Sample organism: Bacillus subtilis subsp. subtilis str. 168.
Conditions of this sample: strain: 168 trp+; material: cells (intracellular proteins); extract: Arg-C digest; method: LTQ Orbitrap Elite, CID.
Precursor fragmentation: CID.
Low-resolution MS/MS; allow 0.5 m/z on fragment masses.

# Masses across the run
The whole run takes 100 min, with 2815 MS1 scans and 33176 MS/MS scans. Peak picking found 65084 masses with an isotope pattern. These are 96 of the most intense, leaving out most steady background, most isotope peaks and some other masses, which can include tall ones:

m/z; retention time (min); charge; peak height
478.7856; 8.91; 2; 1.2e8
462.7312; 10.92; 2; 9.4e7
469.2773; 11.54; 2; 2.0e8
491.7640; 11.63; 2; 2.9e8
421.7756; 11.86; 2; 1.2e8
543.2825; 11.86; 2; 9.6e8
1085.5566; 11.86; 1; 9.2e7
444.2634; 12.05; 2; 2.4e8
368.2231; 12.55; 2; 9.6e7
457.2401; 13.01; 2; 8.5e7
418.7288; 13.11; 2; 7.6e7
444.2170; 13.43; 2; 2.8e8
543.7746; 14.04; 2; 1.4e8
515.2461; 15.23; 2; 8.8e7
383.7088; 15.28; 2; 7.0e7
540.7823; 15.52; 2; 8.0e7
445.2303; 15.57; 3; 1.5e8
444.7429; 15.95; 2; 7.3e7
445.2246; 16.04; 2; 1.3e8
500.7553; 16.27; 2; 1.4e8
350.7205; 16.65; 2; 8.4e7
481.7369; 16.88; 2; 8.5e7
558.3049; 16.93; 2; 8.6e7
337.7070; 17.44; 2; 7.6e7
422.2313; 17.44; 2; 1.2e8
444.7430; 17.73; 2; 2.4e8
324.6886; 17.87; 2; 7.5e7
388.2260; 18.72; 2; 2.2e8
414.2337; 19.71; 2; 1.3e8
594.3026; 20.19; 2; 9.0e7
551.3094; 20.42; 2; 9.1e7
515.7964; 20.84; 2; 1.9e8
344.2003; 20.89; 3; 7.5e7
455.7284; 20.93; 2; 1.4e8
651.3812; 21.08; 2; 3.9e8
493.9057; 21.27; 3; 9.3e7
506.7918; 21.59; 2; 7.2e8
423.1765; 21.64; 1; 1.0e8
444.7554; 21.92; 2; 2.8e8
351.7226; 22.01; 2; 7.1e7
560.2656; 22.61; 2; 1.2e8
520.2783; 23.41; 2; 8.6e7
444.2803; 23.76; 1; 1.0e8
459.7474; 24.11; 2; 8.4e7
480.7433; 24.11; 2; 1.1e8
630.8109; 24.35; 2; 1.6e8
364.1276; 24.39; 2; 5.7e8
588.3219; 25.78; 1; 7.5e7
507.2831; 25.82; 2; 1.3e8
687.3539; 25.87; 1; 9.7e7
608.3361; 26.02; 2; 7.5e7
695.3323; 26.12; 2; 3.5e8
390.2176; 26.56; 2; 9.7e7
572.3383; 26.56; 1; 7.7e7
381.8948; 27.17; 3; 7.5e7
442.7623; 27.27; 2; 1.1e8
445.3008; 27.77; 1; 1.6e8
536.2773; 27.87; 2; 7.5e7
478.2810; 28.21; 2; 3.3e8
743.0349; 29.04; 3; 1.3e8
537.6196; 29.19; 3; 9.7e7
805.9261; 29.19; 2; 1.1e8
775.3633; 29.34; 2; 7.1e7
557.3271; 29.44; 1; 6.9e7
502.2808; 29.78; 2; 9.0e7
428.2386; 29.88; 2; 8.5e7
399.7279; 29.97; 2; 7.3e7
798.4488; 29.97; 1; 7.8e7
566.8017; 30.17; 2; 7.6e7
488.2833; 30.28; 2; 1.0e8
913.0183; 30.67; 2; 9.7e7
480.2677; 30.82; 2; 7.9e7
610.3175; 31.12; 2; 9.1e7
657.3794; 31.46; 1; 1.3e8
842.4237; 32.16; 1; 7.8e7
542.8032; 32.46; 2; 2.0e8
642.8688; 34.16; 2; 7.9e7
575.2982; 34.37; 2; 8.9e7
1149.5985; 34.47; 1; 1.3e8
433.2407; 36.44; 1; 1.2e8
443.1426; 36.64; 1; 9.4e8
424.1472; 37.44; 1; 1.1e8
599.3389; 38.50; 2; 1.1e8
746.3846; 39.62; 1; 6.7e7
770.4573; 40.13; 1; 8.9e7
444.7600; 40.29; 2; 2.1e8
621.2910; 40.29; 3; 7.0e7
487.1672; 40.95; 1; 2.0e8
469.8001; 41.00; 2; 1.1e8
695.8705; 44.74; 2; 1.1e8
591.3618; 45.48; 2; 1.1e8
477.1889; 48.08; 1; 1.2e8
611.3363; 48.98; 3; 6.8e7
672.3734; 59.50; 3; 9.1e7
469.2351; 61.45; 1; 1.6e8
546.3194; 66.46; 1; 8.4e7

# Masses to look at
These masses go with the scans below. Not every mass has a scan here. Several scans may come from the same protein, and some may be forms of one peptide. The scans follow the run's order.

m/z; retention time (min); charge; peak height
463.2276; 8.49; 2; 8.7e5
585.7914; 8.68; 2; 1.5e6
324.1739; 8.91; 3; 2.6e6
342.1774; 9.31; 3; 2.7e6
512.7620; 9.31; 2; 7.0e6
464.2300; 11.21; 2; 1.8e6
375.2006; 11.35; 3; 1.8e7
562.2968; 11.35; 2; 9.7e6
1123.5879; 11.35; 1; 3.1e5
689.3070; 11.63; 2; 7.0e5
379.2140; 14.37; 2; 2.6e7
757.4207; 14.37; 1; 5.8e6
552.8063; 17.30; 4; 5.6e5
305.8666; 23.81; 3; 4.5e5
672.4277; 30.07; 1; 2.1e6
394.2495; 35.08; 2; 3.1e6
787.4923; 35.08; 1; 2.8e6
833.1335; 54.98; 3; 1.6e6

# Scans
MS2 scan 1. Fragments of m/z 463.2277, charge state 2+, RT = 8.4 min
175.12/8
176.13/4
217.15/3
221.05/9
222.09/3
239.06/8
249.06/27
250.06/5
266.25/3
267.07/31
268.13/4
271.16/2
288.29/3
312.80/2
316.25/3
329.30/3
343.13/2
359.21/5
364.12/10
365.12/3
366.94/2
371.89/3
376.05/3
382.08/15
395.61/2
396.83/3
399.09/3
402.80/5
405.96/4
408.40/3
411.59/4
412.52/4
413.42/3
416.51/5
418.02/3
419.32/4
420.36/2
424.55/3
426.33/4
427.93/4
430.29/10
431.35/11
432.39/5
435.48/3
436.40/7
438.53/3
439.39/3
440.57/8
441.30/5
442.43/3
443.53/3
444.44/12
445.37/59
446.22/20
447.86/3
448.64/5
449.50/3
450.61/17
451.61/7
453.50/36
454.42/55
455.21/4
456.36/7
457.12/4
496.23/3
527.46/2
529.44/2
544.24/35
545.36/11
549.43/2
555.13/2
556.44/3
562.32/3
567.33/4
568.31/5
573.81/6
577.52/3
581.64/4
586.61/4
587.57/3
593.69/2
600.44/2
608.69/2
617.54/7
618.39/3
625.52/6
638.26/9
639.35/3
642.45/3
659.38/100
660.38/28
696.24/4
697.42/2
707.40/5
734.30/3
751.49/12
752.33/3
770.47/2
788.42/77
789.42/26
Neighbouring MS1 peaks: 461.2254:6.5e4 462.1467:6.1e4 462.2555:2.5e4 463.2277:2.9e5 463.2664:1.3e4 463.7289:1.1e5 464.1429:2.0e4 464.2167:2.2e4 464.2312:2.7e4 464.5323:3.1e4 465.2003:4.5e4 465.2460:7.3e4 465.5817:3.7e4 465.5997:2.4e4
Peptide: HEDNAAIR (firm)
Labelled peaks: 175.12 -> y1, 239.06 -> a2, 249.06 -> b2-H2O, 267.07 -> b2, 271.16 -> y2-NH3, 288.29 -> y2, 359.21 -> y3, 364.12 -> b3-H2O, 365.12 -> b3-H2O M+1, 382.08 -> b3, 430.29 -> y4, 454.42 -> precursor-H2O++, 496.23 -> b4, 544.24 -> y5, 545.36 -> y5 M+1, 638.26 -> b6, 639.35 -> b6 M+1, 659.38 -> y6, 660.38 -> y6 M+1, 734.30 -> b7-NH3, 751.49 -> b7, 752.33 -> b7 M+1, 788.42 -> y7, 789.42 -> y7 M+1

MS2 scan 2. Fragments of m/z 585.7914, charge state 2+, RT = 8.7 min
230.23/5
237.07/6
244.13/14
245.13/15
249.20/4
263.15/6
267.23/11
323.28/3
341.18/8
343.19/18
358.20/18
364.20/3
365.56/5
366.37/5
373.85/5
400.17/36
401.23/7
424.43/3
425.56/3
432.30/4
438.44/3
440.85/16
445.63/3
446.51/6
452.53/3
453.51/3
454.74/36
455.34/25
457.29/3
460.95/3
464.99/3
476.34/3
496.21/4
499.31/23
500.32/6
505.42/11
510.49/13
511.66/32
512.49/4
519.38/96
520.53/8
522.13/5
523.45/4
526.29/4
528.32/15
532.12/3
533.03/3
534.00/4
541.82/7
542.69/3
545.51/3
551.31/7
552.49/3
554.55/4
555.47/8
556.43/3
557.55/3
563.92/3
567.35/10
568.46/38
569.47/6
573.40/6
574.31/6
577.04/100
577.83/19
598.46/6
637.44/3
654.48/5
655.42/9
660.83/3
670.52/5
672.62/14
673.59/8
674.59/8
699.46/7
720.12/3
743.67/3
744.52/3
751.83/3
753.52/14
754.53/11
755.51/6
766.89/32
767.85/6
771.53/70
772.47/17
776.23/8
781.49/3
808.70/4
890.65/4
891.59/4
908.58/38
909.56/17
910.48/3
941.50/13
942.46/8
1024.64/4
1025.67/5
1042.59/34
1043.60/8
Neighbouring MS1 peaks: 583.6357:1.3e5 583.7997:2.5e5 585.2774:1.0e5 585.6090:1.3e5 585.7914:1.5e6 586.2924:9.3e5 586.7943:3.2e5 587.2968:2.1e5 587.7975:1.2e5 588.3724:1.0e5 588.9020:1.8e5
Peptide: KTNQTVVHED (firm)
Labelled peaks: 230.23 -> b2, 245.13 -> y2-H2O, 263.15 -> y2, 400.17 -> y3, 401.23 -> y3 M+1, 454.74 -> b8++, 455.34 -> b4-NH3, 499.31 -> y4, 500.32 -> y4 M+1, 519.38 -> b9++, 555.47 -> b5-H2O, 573.40 -> b5, 577.04 -> precursor-H2O++, 598.46 -> y5, 654.48 -> b6-H2O, 655.42 -> b6-NH3, 699.46 -> y6, 753.52 -> b7-H2O, 771.53 -> b7, 772.47 -> b7 M+1, 890.65 -> b8-H2O, 891.59 -> b8-NH3, 908.58 -> b8, 909.56 -> b8 M+1, 941.50 -> y8, 942.46 -> y8 M+1, 1024.64 -> y9-H2O, 1042.59 -> y9, 1043.60 -> y9 M+1

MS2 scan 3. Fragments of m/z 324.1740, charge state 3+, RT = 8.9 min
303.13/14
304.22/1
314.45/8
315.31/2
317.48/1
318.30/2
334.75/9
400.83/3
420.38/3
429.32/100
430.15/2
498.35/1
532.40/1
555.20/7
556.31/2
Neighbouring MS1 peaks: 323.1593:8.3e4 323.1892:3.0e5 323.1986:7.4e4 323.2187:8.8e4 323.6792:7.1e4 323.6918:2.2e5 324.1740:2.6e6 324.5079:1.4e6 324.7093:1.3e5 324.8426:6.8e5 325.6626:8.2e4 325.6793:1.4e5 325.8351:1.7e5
Peptide: IGRPEDQR (fair)
Labelled peaks: 303.13 -> y2, 334.75 -> b6++, 400.83 -> y6++, 420.38 -> y7-H2O++, 429.32 -> y7++

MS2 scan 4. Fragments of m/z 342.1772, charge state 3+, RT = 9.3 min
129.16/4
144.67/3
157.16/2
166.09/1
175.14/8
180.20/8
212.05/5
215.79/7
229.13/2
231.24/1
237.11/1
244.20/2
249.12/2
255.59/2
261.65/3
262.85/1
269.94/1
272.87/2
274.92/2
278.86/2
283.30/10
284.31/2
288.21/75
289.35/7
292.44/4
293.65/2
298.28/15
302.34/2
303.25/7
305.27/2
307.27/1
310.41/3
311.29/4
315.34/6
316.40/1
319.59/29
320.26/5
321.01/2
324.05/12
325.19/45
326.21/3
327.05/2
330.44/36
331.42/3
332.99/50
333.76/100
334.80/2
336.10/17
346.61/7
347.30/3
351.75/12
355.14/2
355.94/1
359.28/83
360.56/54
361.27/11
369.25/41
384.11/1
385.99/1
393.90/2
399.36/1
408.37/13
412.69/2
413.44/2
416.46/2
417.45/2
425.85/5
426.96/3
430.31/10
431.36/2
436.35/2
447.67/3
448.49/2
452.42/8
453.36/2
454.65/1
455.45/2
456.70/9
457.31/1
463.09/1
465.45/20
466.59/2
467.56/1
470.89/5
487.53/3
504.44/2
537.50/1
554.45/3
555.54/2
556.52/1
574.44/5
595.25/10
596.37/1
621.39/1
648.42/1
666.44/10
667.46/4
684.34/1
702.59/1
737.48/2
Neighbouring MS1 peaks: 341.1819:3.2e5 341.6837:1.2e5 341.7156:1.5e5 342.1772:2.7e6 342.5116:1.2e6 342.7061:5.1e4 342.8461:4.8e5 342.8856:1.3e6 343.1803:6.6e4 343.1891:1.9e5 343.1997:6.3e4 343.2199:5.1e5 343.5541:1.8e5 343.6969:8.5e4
Compared with scan 1, this peptide measures about 99.07 Da heavier. Shared peaks include that scan's y1, y2, y3 and y4. Shifted by that mass: scan 1's b4 to 595.25 (b5 here), b6 to 737.48 (b7 here).
Peptide: VHEDNAAIR (firm)
Labelled peaks: 175.14 -> y1, 215.79 -> y4++, 288.21 -> y2, 298.28 -> b5++, 330.44 -> y6++, 333.76 -> b6++, 336.10 -> precursor-H2O+++, 359.28 -> y3, 369.25 -> b7++, 425.85 -> b8++, 430.31 -> y4, 431.36 -> y4 M+1, 595.25 -> b5, 596.37 -> b5 M+1, 666.44 -> b6, 667.46 -> b6 M+1, 737.48 -> b7

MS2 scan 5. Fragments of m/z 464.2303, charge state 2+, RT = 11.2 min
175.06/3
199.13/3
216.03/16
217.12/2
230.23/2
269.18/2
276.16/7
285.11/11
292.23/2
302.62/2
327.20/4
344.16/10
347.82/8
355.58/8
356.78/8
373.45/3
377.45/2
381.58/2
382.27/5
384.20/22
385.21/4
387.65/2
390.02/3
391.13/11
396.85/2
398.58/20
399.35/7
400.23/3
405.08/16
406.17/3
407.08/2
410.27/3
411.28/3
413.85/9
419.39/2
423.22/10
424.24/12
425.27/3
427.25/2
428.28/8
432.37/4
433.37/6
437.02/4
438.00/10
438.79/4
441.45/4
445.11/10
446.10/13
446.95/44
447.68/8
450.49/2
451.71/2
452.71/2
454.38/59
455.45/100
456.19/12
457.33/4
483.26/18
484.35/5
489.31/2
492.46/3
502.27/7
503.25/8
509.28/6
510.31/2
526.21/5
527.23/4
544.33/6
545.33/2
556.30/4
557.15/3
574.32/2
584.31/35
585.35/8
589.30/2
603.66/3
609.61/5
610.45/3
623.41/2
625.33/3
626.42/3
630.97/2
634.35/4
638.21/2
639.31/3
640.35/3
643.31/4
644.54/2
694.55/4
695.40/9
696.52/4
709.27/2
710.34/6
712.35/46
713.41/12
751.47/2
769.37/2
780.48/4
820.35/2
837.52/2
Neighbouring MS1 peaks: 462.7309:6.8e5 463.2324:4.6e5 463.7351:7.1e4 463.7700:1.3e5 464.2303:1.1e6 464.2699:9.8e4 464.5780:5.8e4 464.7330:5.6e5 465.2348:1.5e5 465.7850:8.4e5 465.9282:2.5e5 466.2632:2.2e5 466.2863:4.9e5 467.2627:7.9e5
Peptide: TNQTVVHE (firm)
Labelled peaks: 199.13 -> b2-NH3, 216.03 -> b2, 285.11 -> y2, 327.20 -> b3-NH3, 344.16 -> b3, 347.82 -> y6-H2O++, 384.20 -> y3, 385.21 -> y3 M+1, 413.85 -> y7++, 427.25 -> b4-H2O, 445.11 -> b4, 455.45 -> precursor-H2O++, 456.19 -> precursor-NH3++, 483.26 -> y4, 484.35 -> y4 M+1, 544.33 -> b5, 545.33 -> b5 M+1, 584.31 -> y5, 585.35 -> y5 M+1, 625.33 -> b6-H2O, 643.31 -> b6, 695.40 -> y6-NH3, 696.52 -> y6-NH3 M+1, 712.35 -> y6, 713.41 -> y6 M+1, 780.48 -> b7

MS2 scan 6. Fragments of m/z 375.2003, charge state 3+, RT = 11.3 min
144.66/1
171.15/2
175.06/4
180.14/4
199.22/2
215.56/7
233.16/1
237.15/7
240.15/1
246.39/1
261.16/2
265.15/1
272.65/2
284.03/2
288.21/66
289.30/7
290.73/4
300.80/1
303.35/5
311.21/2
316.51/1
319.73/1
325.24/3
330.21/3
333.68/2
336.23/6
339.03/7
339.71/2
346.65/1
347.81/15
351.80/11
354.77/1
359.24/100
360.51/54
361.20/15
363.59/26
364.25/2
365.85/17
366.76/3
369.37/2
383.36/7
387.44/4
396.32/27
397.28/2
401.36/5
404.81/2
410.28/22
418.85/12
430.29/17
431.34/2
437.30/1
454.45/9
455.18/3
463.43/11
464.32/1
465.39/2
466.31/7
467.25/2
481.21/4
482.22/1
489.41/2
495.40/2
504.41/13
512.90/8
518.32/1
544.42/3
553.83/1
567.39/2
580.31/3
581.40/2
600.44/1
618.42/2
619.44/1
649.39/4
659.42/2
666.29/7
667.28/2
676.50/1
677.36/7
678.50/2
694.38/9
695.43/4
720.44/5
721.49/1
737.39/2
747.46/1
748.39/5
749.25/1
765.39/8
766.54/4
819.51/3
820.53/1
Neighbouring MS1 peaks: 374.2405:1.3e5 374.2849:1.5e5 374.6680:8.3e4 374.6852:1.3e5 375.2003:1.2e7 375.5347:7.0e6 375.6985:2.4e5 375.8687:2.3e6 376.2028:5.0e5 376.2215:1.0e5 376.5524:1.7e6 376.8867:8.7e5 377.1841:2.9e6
Relative to scan 4, this peptide measures about 99.07 Da heavier. The peaks in common include that scan's y1, y2, y3, y4 and y6++. Shifted by that mass, divided by the ion's charge: that scan's b5 to 694.38 (b6 here), b5++ to 347.81 (b6++ here), b6 to 765.39 (b7 here), b6++ to 383.36 (b7++ here), b7++ to 418.85 (b8++ here).
Peptide: VVHEDNAAIR (firm)
Labelled peaks: 171.15 -> a2, 175.06 -> y1, 180.14 -> y3++, 199.22 -> b2, 272.65 -> y5++, 288.21 -> y2, 290.73 -> b5++, 330.21 -> y6++, 336.23 -> b3, 347.81 -> b6++, 359.24 -> y3, 383.36 -> b7++, 418.85 -> b8++, 430.29 -> y4, 431.34 -> y4 M+1, 454.45 -> y8-H2O++, 463.43 -> y8++, 465.39 -> b4, 512.90 -> y9++, 544.42 -> y5, 580.31 -> b5, 694.38 -> b6, 695.43 -> b6 M+1, 765.39 -> b7, 766.54 -> b7 M+1

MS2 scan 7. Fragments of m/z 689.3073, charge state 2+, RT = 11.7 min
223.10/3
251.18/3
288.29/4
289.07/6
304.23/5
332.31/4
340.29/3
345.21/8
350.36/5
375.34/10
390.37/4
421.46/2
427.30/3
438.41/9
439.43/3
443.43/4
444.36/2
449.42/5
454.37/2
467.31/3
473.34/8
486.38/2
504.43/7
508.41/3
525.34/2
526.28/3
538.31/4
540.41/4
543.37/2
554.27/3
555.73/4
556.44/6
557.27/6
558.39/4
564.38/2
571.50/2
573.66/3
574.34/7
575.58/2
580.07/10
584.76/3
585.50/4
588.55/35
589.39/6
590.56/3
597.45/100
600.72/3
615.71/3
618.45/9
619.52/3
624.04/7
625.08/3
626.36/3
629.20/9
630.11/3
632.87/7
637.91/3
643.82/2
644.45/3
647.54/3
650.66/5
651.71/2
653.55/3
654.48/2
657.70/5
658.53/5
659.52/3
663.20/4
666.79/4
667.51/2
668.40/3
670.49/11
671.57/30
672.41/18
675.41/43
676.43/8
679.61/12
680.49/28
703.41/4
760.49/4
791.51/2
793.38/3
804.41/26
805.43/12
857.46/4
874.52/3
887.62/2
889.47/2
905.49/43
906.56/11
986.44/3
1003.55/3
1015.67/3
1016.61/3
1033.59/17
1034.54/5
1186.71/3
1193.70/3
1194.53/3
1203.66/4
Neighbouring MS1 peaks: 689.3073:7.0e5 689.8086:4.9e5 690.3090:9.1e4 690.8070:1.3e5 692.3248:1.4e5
Peptide: LAC(cam)QTEGNEAER (firm)
Labelled peaks: 304.23 -> y2, 345.21 -> b3, 375.34 -> y3, 473.34 -> b4, 486.38 -> y4-H2O, 504.43 -> y4, 556.44 -> b5-H2O, 557.27 -> b5-NH3, 574.34 -> b5, 588.55 -> y10-H2O++, 597.45 -> y10++, 618.45 -> y5, 619.52 -> y5 M+1, 675.41 -> y6, 676.43 -> y6 M+1, 680.49 -> precursor-H2O++, 703.41 -> b6, 760.49 -> b7, 804.41 -> y7, 805.43 -> y7 M+1, 857.46 -> b8-NH3, 874.52 -> b8, 905.49 -> y8, 906.56 -> y8 M+1, 1003.55 -> b9, 1033.59 -> y9, 1034.54 -> y9 M+1, 1203.66 -> b11

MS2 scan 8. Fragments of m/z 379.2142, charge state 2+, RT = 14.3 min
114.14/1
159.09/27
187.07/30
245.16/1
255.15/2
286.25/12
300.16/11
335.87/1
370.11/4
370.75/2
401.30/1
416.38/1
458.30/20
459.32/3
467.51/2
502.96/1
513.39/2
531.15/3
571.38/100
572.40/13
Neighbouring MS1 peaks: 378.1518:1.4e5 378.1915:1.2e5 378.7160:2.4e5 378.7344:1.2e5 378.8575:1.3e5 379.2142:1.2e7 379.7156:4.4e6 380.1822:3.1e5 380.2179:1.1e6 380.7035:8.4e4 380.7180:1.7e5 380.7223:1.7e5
Peptide: SVIGRPE (firm)
Labelled peaks: 159.09 -> a2, 187.07 -> b2, 245.16 -> y2, 286.25 -> y5++, 300.16 -> b3, 370.11 -> precursor-H2O++, 401.30 -> y3, 458.30 -> y4, 459.32 -> y4 M+1, 513.39 -> b5, 571.38 -> y5, 572.40 -> y5 M+1

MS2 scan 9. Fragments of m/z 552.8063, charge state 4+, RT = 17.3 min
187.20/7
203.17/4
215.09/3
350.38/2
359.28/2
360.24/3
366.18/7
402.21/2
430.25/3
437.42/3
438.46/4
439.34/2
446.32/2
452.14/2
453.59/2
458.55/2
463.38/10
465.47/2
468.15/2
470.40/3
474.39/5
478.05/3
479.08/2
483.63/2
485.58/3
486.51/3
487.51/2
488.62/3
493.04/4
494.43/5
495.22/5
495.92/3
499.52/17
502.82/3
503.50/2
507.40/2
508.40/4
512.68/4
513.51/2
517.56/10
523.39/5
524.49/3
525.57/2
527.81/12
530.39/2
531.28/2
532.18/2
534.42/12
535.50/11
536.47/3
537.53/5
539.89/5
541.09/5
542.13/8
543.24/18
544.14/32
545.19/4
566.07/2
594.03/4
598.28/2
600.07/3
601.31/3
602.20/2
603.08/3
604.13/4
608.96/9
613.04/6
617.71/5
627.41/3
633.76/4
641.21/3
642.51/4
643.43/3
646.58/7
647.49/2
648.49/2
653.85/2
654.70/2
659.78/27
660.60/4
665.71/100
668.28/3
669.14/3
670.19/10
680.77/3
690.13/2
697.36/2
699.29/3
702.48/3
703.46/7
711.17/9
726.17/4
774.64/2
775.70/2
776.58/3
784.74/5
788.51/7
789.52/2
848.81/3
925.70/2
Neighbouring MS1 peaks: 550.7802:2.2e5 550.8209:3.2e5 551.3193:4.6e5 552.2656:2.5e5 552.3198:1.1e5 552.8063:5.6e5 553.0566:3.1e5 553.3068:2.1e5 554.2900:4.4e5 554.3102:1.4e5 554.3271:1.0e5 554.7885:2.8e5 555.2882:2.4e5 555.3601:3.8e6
Peptide: TLGLKKTNQTVVHEDNAAIR (firm)
Labelled peaks: 359.28 -> y3, 463.38 -> y8++, 517.56 -> b14+++ or y14-H2O+++, 534.42 -> b10-H2O++, 543.24 -> b10++, 608.96 -> y16+++, 665.71 -> y18+++, 711.17 -> b13++, 788.51 -> y7, 789.52 -> y7 M+1

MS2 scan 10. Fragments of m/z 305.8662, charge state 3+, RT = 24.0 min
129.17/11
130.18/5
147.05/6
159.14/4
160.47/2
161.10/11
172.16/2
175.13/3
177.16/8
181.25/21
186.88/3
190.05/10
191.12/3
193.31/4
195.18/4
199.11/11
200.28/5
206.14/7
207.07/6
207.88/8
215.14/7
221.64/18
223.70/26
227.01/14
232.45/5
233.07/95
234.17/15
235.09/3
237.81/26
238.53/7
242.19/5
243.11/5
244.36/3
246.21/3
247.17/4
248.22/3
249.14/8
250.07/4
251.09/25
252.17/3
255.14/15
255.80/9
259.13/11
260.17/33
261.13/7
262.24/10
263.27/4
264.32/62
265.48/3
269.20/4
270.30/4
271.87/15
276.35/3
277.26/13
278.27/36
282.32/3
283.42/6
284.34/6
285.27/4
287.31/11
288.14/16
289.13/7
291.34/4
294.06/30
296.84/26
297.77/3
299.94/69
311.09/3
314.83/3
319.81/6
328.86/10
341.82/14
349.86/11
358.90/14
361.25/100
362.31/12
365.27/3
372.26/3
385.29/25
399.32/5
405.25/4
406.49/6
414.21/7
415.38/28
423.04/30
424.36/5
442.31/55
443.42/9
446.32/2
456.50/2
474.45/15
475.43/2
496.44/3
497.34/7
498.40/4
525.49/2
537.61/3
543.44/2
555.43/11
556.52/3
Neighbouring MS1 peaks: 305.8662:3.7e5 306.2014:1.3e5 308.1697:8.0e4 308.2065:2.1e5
Peptide: AKLEITLK (firm)
Labelled peaks: 147.05 -> y1, 221.64 -> b4++, 237.81 -> y4++, 260.17 -> y2, 278.27 -> b5++, 299.94 -> precursor-H2O+++, 328.86 -> b6++, 358.90 -> y6++, 361.25 -> y3, 362.31 -> y3 M+1, 385.29 -> b7++, 423.04 -> y7++, 442.31 -> b4, 443.42 -> b4 M+1, 474.45 -> y4, 475.43 -> y4 M+1, 555.43 -> b5, 556.52 -> b5 M+1

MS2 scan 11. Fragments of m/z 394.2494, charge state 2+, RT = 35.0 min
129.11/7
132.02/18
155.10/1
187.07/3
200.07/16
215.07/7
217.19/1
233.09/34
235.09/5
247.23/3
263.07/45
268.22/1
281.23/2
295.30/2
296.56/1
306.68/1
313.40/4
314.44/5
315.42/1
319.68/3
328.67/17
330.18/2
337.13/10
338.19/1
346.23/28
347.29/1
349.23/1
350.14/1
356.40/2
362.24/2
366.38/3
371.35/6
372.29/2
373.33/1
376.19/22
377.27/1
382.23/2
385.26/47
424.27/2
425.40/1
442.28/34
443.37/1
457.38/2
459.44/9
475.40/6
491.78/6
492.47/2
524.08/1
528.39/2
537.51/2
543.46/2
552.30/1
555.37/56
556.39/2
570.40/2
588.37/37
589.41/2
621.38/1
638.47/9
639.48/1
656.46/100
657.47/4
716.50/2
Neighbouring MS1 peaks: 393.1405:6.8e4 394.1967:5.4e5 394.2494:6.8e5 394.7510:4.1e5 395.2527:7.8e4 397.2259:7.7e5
Compared with scan 10, this peptide measures about 128.09 Da lighter. The peaks in common include scan 10's b4, b5 and b6++. Shifted by that mass: that scan's y2 to 132.02 (y1 here), y3 to 233.09 (y2 here), y4 to 346.23 (y3 here).
Peptide: AKLEITL (firm)
Labelled peaks: 132.02 -> y1, 200.07 -> b2, 215.07 -> y2-H2O, 233.09 -> y2, 313.40 -> b3, 328.67 -> b6++, 346.23 -> y3, 385.26 -> precursor-H2O++, 424.27 -> b4-H2O, 442.28 -> b4, 443.37 -> b4 M+1, 457.38 -> y4-H2O, 475.40 -> y4, 537.51 -> b5-H2O, 555.37 -> b5, 556.39 -> b5 M+1, 588.37 -> y5, 589.41 -> y5 M+1, 638.47 -> b6-H2O, 656.46 -> b6, 657.47 -> b6 M+1

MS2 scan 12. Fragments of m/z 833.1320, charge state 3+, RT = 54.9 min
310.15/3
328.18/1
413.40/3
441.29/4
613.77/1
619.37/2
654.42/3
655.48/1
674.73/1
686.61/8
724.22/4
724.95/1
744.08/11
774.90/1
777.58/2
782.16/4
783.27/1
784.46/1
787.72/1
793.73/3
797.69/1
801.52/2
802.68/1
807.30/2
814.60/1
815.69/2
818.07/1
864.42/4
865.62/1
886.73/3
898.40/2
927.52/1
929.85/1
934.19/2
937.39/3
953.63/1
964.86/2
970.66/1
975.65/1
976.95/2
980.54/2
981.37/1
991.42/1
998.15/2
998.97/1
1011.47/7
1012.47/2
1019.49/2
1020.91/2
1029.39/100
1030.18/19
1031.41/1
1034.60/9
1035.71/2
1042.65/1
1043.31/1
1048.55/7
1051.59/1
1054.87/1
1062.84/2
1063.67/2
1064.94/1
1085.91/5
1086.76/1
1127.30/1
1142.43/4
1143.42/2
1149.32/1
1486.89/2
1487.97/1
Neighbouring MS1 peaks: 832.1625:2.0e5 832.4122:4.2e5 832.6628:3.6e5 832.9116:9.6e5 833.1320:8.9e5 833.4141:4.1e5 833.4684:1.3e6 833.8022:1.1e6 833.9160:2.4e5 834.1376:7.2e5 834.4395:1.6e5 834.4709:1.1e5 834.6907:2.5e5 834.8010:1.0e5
Peptide: LTLLPSTVSVPYPVC(cam)VKFLHQV (good)
Labelled peaks: 310.15 -> b3-H2O, 441.29 -> b4, 724.22 -> y19+++, 744.08 -> y12++, 807.30 -> b8-H2O, 886.73 -> y15++, 937.39 -> y16++, 1011.47 -> b10, 1029.39 -> y18++, 1085.91 -> y19++, 1142.43 -> y20++

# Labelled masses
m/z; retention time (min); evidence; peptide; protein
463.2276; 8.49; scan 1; HEDNAAIR; rpmD
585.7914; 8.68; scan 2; KTNQTVVHED; rpmD
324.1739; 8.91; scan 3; IGRPEDQR (uncertain); rpmD, if the peptide is right
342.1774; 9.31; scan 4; VHEDNAAIR; rpmD
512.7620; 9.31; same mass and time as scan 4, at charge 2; VHEDNAAIR; rpmD
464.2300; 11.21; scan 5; TNQTVVHE; rpmD
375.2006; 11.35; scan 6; VVHEDNAAIR; rpmD
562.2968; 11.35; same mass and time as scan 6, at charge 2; VVHEDNAAIR; rpmD
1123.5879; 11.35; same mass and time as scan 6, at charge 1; VVHEDNAAIR; rpmD
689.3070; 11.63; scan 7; LAC(cam)QTEGNEAER; yjbL
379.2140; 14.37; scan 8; SVIGRPE; rpmD
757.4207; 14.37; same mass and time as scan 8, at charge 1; SVIGRPE; rpmD
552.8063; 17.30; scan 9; TLGLKKTNQTVVHEDNAAIR; rpmD
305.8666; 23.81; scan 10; AKLEITLK; rpmD
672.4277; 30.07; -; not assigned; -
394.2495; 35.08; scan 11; AKLEITL; rpmD
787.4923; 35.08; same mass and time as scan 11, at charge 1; AKLEITL; rpmD
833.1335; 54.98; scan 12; LTLLPSTVSVPYPVC(cam)VKFLHQV; pgl

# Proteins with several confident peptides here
- Scans 1, 2, 4, 5, 6, 8, 9, 10 and 11: 9 peptides of Large ribosomal subunit protein uL30 (rpmD, P19947). These scans cover residues 2-9, 11-17 and 25-44 of its 59 residues. Scan 3 may belong here too.